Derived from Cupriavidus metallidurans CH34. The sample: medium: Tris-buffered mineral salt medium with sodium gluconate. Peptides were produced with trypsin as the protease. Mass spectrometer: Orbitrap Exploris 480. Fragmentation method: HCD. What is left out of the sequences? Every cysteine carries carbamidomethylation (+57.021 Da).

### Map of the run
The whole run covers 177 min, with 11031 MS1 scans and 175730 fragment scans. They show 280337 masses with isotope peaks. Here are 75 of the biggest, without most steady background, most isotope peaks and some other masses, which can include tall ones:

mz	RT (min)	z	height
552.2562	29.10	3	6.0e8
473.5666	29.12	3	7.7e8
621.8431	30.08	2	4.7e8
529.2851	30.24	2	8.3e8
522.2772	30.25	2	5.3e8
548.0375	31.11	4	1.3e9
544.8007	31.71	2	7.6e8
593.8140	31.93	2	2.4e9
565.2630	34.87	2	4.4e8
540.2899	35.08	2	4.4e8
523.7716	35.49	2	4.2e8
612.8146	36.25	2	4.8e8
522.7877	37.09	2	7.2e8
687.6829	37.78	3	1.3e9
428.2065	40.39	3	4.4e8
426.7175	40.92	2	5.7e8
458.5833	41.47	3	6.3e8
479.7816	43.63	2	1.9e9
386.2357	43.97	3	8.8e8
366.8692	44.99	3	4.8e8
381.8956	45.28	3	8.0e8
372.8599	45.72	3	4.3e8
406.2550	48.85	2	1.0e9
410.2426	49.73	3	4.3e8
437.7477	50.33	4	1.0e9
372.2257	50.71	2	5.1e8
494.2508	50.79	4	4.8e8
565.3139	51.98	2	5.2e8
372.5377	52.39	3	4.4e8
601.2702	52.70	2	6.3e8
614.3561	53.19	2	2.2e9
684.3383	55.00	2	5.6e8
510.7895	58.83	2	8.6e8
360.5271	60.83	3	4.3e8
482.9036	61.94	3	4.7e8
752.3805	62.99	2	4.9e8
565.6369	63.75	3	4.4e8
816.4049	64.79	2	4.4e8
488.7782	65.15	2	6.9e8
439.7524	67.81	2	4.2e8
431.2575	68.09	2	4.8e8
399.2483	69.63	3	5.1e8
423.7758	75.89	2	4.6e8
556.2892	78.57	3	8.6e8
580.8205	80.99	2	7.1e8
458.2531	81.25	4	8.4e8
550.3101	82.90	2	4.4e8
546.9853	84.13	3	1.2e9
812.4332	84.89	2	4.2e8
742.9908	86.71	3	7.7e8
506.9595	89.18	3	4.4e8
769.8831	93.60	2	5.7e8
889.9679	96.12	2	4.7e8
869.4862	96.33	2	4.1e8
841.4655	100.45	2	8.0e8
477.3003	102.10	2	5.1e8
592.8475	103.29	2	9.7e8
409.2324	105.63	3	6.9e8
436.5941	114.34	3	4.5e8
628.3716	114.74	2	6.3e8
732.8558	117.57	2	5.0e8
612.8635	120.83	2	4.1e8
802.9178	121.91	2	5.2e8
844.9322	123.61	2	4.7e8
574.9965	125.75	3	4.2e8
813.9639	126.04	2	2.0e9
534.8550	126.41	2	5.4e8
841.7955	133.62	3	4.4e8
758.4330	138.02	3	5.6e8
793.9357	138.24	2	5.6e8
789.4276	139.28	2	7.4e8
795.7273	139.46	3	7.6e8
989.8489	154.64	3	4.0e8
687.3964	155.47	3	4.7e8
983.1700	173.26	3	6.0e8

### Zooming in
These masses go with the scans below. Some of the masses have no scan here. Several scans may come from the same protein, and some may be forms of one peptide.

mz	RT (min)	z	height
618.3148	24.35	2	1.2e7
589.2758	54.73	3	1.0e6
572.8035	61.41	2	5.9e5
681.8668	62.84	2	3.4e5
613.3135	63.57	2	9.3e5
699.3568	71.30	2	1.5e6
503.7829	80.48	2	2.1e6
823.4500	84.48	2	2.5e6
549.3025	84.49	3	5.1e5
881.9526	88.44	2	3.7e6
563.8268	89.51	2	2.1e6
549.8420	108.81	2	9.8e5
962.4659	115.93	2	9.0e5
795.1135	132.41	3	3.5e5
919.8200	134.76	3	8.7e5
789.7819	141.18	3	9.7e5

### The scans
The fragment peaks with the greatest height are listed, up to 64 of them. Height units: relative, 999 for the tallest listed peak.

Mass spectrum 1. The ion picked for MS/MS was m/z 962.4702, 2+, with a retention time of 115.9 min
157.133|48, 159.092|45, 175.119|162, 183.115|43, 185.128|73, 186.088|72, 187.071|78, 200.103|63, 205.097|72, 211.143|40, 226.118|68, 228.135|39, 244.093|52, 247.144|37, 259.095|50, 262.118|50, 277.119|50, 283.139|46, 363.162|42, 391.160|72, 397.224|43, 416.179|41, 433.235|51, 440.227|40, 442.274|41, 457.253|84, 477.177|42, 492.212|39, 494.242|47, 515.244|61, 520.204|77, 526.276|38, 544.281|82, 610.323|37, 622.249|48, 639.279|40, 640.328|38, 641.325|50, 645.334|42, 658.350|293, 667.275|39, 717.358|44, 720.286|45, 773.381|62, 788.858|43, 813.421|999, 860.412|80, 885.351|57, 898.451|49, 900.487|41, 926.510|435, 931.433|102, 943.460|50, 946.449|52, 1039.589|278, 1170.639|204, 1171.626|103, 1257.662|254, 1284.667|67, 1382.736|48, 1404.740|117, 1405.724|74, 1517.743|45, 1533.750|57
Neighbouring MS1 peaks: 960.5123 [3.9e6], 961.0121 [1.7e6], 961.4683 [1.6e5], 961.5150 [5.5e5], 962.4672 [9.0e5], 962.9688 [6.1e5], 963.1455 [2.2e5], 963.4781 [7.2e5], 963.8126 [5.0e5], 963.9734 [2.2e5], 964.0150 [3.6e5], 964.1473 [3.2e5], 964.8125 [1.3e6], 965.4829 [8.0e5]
Annotation:
175.119: y1 +R
457.253: y5
544.281: y6 +S
645.334: y7 +T
813.421: y9 +PA
926.510: y10 +L
1039.589: y11 +I
1170.639: y12 +M
1257.662: y13 +S
1404.740: y14 +F
1533.750: y15 +E
860.412: y17^2 +GE
205.097: b2 +FG
262.118: b3 +G
391.160: b4 +E
520.204: b5 +E
667.275: b6 +F
885.351: b8 +SM
440.227: y5-17
526.276: y6-18
492.212: a5
639.279: a6
186.088: internal GGA
187.071: internal GE
211.143: internal LP
244.093: internal GGE
277.119: internal EF
283.139: internal PGGA
Ranked matches:
1. FGGEEFSMILPATSPGGAR, 0.99
Source protein: diguanylate cyclase (Rmet_3967, Q1LG91)
Apparently also in the isolation window: ETNAVLKDPTMIAQMEALASDPQGGTAK/3 at m/z 963.15, with b4 416.179, b5 515.244, y7 658.350, y8 773.381

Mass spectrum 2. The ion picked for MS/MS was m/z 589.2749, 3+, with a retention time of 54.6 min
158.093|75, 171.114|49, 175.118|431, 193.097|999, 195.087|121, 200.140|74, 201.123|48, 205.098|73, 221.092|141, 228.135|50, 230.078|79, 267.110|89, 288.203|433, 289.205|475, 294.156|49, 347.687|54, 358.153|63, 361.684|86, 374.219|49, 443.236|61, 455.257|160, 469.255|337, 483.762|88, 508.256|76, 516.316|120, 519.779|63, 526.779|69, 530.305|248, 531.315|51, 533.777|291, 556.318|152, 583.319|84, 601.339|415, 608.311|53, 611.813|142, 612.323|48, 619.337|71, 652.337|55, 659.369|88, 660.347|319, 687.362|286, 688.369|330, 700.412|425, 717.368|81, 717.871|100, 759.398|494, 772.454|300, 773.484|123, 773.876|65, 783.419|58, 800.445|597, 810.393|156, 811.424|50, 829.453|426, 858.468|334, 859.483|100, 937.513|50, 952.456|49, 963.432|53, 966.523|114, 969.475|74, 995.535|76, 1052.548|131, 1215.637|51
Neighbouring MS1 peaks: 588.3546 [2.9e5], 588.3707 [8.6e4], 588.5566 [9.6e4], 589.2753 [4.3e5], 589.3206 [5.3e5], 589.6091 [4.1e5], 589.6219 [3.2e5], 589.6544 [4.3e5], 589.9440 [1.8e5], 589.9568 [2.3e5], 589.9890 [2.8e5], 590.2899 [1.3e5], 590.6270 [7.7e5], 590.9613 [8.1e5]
Annotation:
175.118: y1 +R
288.203: y2 +L
516.316: y4 +EV
688.369: y6 +GD
759.398: y7 +A
858.468: y8 +V
995.535: y9 +H
1052.548: y10 +G
526.779: y10^2
608.311: y11^2 +Y
221.092: b2 +GY
158.093: y1-17
193.097: a2
228.135: internal VAG
294.156: internal GHV
358.153: internal YGH
Ranked matches:
1. GYNDTYGHVAGDEVLR, 0.99
Source protein: diguanylate cyclase (Rmet_3967, Q1LG91)
Apparently also in the isolation window: RGTQLMLHEVAGVGAAR/3 at m/z 589.32, with b4 443.236, y6 530.305, b5 556.318, y7 601.339, b6 687.362, y8 700.412, b7 800.445, y9 829.453

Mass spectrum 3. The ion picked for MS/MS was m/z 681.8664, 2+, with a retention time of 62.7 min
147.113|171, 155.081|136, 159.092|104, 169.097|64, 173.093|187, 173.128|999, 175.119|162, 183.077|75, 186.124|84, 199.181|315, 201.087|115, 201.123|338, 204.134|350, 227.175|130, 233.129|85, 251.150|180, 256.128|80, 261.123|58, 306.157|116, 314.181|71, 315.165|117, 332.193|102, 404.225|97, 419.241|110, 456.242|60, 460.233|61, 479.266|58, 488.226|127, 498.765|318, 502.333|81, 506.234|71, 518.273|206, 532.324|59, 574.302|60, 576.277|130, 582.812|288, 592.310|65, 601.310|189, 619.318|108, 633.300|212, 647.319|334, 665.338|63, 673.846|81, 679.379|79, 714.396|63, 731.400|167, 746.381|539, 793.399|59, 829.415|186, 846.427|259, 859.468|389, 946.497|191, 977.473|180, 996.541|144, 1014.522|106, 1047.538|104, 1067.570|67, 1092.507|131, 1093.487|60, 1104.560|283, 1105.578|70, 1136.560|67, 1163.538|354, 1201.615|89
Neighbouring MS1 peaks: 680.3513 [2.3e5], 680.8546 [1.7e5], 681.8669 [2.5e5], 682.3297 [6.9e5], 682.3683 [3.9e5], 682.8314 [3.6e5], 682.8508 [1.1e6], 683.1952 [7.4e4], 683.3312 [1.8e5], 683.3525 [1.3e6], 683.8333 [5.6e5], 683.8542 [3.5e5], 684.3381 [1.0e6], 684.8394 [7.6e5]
Annotation:
147.113: y1 +K
679.379: y6
1136.560: y11
227.175: b2 +LI
201.123: y2-17
460.233: y9-17^2
199.181: a2
Ranked matches:
1. LIEAADAGLYQAK, 0.90
Source protein: diguanylate cyclase (Rmet_3967, Q1LG91)
Apparently also in the isolation window: EAPAHLIDWQGK/2 at m/z 682.85, with b2 201.087, y2 204.134, y3 332.193, b5 506.234, y4 518.273, b6 619.318, y5 633.300, y6 746.381, y7 859.468, y9 1067.570

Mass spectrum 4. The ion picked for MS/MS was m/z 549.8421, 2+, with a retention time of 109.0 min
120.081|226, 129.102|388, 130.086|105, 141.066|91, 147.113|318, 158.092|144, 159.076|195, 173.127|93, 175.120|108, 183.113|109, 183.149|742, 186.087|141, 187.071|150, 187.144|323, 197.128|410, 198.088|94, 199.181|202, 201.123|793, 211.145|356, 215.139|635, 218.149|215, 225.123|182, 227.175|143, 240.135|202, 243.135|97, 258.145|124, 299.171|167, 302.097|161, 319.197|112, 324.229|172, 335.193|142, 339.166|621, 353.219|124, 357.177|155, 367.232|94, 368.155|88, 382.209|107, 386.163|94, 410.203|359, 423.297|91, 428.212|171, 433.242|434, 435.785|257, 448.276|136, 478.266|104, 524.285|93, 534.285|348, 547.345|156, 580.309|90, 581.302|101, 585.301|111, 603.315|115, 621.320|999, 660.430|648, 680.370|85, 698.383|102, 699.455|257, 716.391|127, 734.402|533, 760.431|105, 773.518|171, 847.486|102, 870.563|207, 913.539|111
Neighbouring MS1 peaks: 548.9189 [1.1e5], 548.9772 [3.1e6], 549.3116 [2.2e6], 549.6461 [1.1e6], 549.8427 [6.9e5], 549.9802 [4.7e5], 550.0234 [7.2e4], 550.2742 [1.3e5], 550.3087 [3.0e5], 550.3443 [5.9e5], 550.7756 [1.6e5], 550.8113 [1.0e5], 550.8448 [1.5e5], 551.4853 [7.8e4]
Annotation:
147.113: y1 +K
335.193: y3 +ST
448.276: y4 +L
547.345: y5 +V
660.430: y6 +I
773.518: y7 +I
870.563: y8 +P
435.785: y8^2
129.102: y1-18
130.086: y1-17
201.123: a2
324.229: internal IPI
423.297: internal PIIV
Ranked matches:
1. DIPIIVLSTK, 0.99
Source protein: diguanylate cyclase (Rmet_3967, Q1LG91)
Apparently also in the isolation window: ELNALGVTLLSTGGTAK/3 at m/z 548.98, with y2 218.149, b2 243.135, y3 319.197, b3 357.177, b4 428.212, y5 433.242, y6 534.285, y7 621.320, y8 734.402, y9 847.486

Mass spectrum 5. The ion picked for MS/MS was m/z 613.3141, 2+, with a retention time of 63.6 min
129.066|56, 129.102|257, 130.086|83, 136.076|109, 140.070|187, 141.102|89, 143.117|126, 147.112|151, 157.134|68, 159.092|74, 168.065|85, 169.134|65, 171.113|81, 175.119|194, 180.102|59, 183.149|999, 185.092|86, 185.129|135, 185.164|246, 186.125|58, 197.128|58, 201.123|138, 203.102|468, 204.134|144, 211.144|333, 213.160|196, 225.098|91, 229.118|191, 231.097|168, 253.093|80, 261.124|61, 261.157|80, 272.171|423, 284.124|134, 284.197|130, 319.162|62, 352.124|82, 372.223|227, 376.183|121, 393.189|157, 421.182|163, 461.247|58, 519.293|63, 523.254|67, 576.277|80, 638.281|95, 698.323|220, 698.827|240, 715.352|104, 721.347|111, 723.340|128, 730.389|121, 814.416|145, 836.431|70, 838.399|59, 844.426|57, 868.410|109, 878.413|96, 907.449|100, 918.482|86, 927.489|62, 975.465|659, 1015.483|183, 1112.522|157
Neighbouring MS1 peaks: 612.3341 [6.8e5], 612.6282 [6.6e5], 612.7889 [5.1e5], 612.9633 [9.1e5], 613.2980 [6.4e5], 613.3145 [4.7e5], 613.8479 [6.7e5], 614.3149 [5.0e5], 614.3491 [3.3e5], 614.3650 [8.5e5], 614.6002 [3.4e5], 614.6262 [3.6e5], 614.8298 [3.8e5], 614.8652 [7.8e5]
Annotation: no ion series assigned
Ranked matches: none found

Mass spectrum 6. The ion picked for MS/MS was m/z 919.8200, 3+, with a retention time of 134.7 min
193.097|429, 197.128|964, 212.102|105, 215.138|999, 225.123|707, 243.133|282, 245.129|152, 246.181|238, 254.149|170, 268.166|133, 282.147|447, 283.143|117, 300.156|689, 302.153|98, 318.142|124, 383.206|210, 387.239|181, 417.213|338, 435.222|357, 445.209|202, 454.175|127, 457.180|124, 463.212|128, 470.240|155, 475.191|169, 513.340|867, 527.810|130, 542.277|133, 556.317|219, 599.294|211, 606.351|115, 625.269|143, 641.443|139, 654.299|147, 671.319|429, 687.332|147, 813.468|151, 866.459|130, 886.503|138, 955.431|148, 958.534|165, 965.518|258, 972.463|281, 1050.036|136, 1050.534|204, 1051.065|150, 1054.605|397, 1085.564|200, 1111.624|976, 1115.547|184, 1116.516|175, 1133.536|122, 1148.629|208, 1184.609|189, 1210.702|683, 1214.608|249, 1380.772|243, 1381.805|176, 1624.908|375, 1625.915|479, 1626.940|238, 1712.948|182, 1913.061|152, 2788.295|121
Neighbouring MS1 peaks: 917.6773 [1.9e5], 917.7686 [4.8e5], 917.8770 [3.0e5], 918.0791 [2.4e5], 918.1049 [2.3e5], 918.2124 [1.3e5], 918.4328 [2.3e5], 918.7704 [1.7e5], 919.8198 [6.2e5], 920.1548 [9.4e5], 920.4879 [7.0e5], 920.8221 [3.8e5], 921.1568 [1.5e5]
Annotation:
246.181: y2 +VK
513.340: y5 +PAV
641.443: y6 +K
886.503: y8 +NM
1054.605: y10 +PA
527.810: y10^2
1111.624: y11 +G
556.317: y11^2
1210.702: y12 +V
1624.908: y16
1913.061: y19 +SNS
243.133: b2 +EI
300.156: b3 +G
463.212: b4 +Y
1133.536: b10
225.123: b2-18
282.147: b3-18
445.209: b4-18
1116.516: b10-17
215.138: a2
435.222: a4
197.128: internal PV
245.129: internal PF
254.149: internal VGP
268.166: internal PAV
318.142: internal GYP
383.206: internal PVW
417.213: internal GYPV
470.240: internal PVWS
475.191: internal WSNS
542.277: internal PANMK
1625.915: y16+i
Ranked matches:
1. EIGYPVWSNSPFGIVGPANMKPAVVK, 0.90
Source protein: Extra-cytoplasmic Solute Receptor (bug, Q1LMM6)

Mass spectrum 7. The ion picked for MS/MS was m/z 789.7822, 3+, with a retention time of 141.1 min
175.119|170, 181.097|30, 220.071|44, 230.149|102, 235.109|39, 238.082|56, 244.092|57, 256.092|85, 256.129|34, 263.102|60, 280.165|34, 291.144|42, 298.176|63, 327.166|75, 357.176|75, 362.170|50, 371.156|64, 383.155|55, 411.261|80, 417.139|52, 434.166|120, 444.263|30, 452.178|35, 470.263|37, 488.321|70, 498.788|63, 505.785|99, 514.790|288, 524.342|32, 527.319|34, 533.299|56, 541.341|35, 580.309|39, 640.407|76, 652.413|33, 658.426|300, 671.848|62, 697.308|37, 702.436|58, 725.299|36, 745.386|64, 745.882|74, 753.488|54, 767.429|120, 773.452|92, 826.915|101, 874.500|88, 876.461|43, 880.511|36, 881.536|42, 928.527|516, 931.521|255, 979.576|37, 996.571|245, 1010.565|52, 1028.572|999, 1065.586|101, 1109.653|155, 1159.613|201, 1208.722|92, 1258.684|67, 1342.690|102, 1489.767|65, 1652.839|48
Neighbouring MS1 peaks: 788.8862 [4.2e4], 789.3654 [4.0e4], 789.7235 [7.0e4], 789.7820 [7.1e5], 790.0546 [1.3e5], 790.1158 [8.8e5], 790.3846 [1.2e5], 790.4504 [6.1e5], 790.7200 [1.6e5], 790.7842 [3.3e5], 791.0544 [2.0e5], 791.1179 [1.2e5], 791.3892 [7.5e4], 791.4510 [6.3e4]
Annotation:
175.119: y1 +R
488.321: y4 +TLV
658.426: y6 +GL
773.452: y7 +D
874.500: y8 +T
931.521: y9 +G
1028.572: y10 +P
514.790: y10^2
1159.613: y11 +M
580.309: y11^2
1258.684: y12 +V
230.149: b2 +TK
527.319: b5 +PTV
640.407: b6 +I
753.488: b7 +L
881.536: b8 +Q
996.571: b9 +D
498.788: b9^2
1109.653: b10 +L
1208.722: b11 +V
1010.565: y10-18
505.785: y10-18^2
244.092: internal QD
256.129: internal PGT
280.165: internal PTV-18
298.176: internal PTV
357.176: internal LQD
371.156: internal PGTD
411.261: internal PTVI
470.263: internal ILQD
524.342: internal PTVIL
Ranked matches:
1. TKPTVILQDLVMPGTDGLTLVR, 0.99
Source protein: diguanylate cyclase (Rmet_3967, Q1LG91)

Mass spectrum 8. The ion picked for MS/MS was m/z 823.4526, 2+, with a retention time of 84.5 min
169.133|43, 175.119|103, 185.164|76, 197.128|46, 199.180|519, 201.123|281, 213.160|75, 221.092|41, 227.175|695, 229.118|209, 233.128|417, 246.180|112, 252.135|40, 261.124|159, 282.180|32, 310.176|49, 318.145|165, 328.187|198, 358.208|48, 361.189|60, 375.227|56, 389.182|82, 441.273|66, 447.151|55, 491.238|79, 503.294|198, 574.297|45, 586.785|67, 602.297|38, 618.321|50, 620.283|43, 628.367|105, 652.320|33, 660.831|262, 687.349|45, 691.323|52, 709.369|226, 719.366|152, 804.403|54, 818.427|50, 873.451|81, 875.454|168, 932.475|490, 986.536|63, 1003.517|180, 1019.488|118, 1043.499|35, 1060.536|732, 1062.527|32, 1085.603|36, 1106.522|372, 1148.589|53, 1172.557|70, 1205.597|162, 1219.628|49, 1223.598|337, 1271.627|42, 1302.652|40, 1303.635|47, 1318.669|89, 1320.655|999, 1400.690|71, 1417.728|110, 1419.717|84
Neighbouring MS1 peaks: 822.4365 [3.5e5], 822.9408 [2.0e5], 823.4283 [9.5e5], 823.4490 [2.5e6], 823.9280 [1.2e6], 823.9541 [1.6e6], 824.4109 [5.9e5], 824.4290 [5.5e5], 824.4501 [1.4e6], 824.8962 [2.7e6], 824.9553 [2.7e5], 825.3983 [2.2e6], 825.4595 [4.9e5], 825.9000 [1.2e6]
Annotation:
175.119: y1 +R
503.294: y4 +QVT
618.321: y5 +D
719.366: y6 +T
818.427: y7 +V
875.454: y8 +G
932.475: y9 +G
1003.517: y10 +A
1060.536: y11 +G
1223.598: y12 +Y
1320.655: y13 +P
660.831: y13^2
1419.717: y14 +V
227.175: b2 +LI
358.208: y3-17
1043.499: y11-17
1205.597: y12-18
1302.652: y13-18
1303.635: y13-17
652.320: y13-17^2
199.180: a2
169.133: internal VP-28
185.164: internal IV-28
197.128: internal VP
201.123: internal VT
213.160: internal IV
221.092: internal YG
233.128: internal PY-28
261.124: internal PY
318.145: internal PYG
389.182: internal PYGA
Ranked matches:
1. LIVPYGAGGVTDQVTR, 0.99
Source protein: Extra-cytoplasmic Solute Receptor (bug, Q1LMM6)

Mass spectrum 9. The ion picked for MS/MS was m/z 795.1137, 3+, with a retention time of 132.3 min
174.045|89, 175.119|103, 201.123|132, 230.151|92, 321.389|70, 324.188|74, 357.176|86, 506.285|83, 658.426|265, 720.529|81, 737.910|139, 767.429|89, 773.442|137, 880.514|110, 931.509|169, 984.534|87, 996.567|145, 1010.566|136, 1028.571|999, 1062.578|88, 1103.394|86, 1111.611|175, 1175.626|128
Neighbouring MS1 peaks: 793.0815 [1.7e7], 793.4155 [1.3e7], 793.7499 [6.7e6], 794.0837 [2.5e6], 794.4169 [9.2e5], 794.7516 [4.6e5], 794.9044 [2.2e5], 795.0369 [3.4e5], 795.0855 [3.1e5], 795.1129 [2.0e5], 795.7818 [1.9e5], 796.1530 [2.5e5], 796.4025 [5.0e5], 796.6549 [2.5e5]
Compared with scan 7, this peptide measures about 15.99 Da heavier. Shared peaks include that scan's b2, b9, y1, y6, y7, y9 and y10. Shifted by that mass: that scan's y11 to 1175.626.
Annotation:
175.119: y1 +R
658.426: y6
773.442: y7 +D
931.509: y9 +GT
1028.571: y10 +P
1175.626: y11 +M[Oxidation]
230.151: b2 +TK
996.567: b9
1010.566: y10-18
506.285: y10-17^2
1111.611: y11-64
201.123: internal TV
357.176: internal LQD
Ranked matches:
1. TKPTVILQDLVM[Oxidation]PGTDGLTLVR, 0.90
Source protein: diguanylate cyclase (Rmet_3967, Q1LG91)

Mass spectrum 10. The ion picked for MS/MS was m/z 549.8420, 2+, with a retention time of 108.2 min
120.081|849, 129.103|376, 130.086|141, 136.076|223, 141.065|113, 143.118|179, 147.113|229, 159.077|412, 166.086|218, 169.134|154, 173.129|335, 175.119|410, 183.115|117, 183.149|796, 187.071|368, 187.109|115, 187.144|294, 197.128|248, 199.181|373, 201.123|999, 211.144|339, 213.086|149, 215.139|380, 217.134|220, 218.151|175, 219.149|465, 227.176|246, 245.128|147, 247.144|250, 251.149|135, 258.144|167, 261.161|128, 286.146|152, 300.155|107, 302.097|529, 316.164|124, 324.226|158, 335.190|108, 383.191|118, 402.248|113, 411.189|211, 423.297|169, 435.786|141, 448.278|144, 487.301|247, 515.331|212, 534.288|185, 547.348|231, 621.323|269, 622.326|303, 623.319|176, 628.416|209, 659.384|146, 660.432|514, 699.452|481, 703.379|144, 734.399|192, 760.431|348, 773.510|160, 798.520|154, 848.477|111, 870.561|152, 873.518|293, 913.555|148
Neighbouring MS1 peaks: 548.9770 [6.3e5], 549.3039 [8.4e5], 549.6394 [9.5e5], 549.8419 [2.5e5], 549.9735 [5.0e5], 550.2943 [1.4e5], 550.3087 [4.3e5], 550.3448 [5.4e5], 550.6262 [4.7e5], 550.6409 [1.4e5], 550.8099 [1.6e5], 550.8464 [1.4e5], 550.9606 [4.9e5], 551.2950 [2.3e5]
The same precursor as scan 4. The peaks in common include scan 4's y1, y3, y4, y5, y6, y7, y8 and y8^2.
Annotation:
147.113: y1 +K
335.190: y3 +ST
448.278: y4 +L
547.348: y5 +V
660.432: y6 +I
773.510: y7 +I
870.561: y8 +P
435.786: y8^2
129.103: y1-18
130.086: y1-17
201.123: a2
Ranked matches:
1. DIPIIVLSTK, 0.99
Source protein: diguanylate cyclase (Rmet_3967, Q1LG91)

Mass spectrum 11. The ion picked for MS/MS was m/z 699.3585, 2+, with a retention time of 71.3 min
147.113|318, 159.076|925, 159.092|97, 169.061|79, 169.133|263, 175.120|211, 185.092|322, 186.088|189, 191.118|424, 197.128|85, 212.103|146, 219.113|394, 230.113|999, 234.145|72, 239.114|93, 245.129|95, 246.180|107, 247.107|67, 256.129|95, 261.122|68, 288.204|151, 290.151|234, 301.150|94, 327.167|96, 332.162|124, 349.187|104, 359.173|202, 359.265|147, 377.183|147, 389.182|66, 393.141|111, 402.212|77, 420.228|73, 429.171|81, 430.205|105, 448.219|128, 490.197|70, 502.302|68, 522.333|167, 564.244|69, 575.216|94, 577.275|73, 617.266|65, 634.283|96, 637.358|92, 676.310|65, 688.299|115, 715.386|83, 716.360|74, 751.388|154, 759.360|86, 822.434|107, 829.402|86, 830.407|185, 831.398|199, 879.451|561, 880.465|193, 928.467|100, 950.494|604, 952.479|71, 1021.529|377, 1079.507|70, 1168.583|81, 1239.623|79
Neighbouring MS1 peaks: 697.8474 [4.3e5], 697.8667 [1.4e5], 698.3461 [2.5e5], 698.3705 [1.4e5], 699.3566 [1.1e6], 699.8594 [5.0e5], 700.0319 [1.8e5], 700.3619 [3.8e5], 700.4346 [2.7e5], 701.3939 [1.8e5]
Annotation:
147.113: y1 +K
246.180: y2 +V
359.265: y3 +L
522.333: y4 +Y
637.358: y5 +D
751.388: y6 +N
822.434: y7 +A
879.451: y8 +G
950.494: y9 +A
1021.529: y10 +A
1168.583: y11 +F
1239.623: y12 +A
159.076: b2 +SA
230.113: b3 +A
377.183: b4 +F
448.219: b5 +A
212.103: b3-18
359.173: b4-18
430.205: b5-18
349.187: a4
186.088: internal AN
191.118: internal AF-28
219.113: internal AF
290.151: internal AAF
393.141: internal NDY
Ranked matches:
1. SAAFAAGANDYLVK, 0.99
Source protein: diguanylate cyclase (Rmet_3967, Q1LG91)

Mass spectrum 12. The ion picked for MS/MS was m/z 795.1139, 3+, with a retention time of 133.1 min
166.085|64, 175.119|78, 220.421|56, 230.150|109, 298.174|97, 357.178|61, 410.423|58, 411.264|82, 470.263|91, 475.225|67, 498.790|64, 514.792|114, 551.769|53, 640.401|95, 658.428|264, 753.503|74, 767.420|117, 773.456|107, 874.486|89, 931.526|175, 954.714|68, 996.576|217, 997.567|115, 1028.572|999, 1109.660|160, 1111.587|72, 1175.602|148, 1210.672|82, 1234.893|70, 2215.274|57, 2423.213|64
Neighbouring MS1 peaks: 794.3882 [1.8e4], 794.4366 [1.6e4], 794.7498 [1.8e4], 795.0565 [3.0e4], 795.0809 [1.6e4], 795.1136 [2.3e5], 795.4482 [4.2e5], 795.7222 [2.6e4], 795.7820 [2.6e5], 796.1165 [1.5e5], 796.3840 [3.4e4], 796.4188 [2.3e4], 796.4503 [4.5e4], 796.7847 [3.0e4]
The same precursor as scan 9. The peaks in common include scan 9's b2, b9, y1, y6, y7, y9, y10 and y11.
Annotation:
175.119: y1 +R
658.428: y6
773.456: y7 +D
874.486: y8 +T
931.526: y9 +G
1028.572: y10 +P
514.792: y10^2
1175.602: y11 +M[Oxidation]
230.150: b2 +TK
640.401: b6
996.576: b9 +LQD
498.790: b9^2
1109.660: b10 +L
357.178: internal LQD
411.264: internal PTVI
470.263: internal ILQD
475.225: internal DLVM[Oxidation]
Ranked matches:
1. TKPTVILQDLVM[Oxidation]PGTDGLTLVR, 0.99
Source protein: diguanylate cyclase (Rmet_3967, Q1LG91)

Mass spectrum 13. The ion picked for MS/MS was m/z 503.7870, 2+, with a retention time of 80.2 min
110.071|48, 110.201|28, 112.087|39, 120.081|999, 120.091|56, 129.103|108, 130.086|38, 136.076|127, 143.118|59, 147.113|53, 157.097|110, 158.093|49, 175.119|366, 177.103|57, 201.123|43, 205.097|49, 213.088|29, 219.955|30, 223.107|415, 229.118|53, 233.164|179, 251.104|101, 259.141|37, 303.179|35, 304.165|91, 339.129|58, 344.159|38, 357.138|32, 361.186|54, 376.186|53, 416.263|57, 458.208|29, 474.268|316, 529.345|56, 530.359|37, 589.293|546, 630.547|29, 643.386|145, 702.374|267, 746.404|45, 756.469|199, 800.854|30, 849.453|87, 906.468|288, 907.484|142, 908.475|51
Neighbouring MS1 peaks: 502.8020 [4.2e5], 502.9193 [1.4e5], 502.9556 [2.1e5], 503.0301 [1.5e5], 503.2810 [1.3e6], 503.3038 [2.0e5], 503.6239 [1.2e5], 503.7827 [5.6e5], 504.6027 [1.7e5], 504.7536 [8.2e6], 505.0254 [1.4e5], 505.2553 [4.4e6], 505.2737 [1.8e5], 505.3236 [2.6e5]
Annotation:
175.119: y1 +R
303.179: y2 +Q
416.263: y3 +L
529.345: y4 +L
643.386: y5 +N
756.469: y6 +L
251.104: b2 +SY
158.093: y1-17
223.107: a2
112.087: imm. R-17
136.076: imm. Y
Ranked matches:
1. SYLNLLQR, 0.99
Source protein: diguanylate cyclase (Rmet_3967, Q1LG91)
Apparently also in the isolation window: VGFIDIADR/2 at m/z 503.27, with b2 157.097, b3 304.165, y4 474.268, y5 589.293, y6 702.374, y8 906.468

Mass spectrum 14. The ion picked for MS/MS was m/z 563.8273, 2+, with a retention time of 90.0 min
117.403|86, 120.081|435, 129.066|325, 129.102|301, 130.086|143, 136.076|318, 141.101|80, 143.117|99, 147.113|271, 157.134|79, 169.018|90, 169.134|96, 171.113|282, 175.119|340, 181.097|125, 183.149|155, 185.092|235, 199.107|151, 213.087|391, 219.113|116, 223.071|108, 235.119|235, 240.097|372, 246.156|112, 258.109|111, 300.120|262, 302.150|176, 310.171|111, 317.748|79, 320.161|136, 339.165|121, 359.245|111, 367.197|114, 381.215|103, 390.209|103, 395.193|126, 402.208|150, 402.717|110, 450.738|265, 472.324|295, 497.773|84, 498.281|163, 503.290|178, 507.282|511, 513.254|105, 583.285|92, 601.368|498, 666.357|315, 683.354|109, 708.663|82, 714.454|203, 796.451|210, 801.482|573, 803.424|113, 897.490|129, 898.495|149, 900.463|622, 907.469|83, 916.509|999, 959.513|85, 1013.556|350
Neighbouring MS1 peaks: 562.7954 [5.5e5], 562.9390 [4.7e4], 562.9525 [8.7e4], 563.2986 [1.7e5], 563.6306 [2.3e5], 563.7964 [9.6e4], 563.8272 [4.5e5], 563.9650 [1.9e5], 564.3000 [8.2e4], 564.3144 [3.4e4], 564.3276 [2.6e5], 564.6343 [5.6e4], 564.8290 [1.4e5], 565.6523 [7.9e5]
Annotation:
175.119: y1 +R
246.156: y2 +A
359.245: y3 +I
472.324: y4 +L
601.368: y5 +E
714.454: y6 +I
801.482: y7 +S
916.509: y8 +D
1013.556: y9 +P
507.282: y9^2
898.495: y8-18
498.281: y9-18^2
395.193: b4-18
183.149: a2
300.120: internal PDS
Ranked matches:
1. LPDSIELIAR, 0.99
Source protein: diguanylate cyclase (Rmet_3967, Q1LG91)

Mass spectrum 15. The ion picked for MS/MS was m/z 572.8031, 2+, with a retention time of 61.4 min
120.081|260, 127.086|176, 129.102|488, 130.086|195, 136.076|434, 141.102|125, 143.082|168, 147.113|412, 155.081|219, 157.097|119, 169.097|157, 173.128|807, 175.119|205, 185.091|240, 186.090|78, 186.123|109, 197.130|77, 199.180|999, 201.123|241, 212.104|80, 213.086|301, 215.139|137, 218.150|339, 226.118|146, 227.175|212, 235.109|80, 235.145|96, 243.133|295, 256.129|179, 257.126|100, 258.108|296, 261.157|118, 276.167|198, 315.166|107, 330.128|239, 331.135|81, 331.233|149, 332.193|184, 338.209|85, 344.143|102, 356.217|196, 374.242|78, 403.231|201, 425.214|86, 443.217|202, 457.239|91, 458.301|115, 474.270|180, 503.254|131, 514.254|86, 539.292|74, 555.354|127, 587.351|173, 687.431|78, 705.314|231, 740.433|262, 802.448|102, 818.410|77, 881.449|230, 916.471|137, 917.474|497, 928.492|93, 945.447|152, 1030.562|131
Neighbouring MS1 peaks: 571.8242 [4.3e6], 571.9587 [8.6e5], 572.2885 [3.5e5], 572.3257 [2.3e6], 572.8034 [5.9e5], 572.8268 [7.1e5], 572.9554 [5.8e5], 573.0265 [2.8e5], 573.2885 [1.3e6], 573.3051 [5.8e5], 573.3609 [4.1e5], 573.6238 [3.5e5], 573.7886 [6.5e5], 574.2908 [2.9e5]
Annotation:
147.113: y1 +K
458.301: y4 +PTL
740.433: y7 +PNA
143.082: b2 +AA
258.108: b3 +D
129.102: y1-18
130.086: y1-17
120.081: imm. F
Ranked matches:
1. AADFPNAPTLK, 0.90
Source protein: Extra-cytoplasmic Solute Receptor (bug, Q1LMM6)
Apparently also in the isolation window: IIDDVLAANAK/2 at m/z 571.82, with y2 218.150, b2 227.175, y3 332.193, y4 403.231, y5 474.270, y6 587.351, y9 916.471

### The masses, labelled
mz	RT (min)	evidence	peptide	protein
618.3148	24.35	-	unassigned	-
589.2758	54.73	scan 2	GYNDTYGHVAGDEVLR	diguanylate cyclase (Q1LG91)
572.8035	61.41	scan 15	AADFPNAPTLK	bug
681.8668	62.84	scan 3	LIEAADAGLYQAK	diguanylate cyclase (Q1LG91)
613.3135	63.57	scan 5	unassigned	-
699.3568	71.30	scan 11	SAAFAAGANDYLVK	diguanylate cyclase (Q1LG91)
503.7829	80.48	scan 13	SYLNLLQR	diguanylate cyclase (Q1LG91)
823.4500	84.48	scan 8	LIVPYGAGGVTDQVTR	bug
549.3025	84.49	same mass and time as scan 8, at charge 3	LIVPYGAGGVTDQVTR	bug
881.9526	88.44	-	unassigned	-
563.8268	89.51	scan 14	LPDSIELIAR	diguanylate cyclase (Q1LG91)
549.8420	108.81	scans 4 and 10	DIPIIVLSTK	diguanylate cyclase (Q1LG91)
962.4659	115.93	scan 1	FGGEEFSMILPATSPGGAR	diguanylate cyclase (Q1LG91)
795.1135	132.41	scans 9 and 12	TKPTVILQDLVM[Oxidation]PGTDGLTLVR	diguanylate cyclase (Q1LG91)
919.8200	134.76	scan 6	EIGYPVWSNSPFGIVGPANMKPAVVK	bug
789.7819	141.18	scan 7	TKPTVILQDLVMPGTDGLTLVR	diguanylate cyclase (Q1LG91)

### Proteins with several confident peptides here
- Scans 1, 2, 3, 4, 7, 9, 10, 11, 12, 13 and 14: 8 peptides of diguanylate cyclase (Rmet_3967, Q1LG91). These scans cover residues 61-82, 92-101, 108-131, 138-145, 214-229, 249-267 and 313-325 of its 335 residues.
- Scans 6, 8 and 15: 3 peptides of Extra-cytoplasmic Solute Receptor (bug, Q1LMM6). These scans cover residues 39-54 and 232-268 of its 327 residues.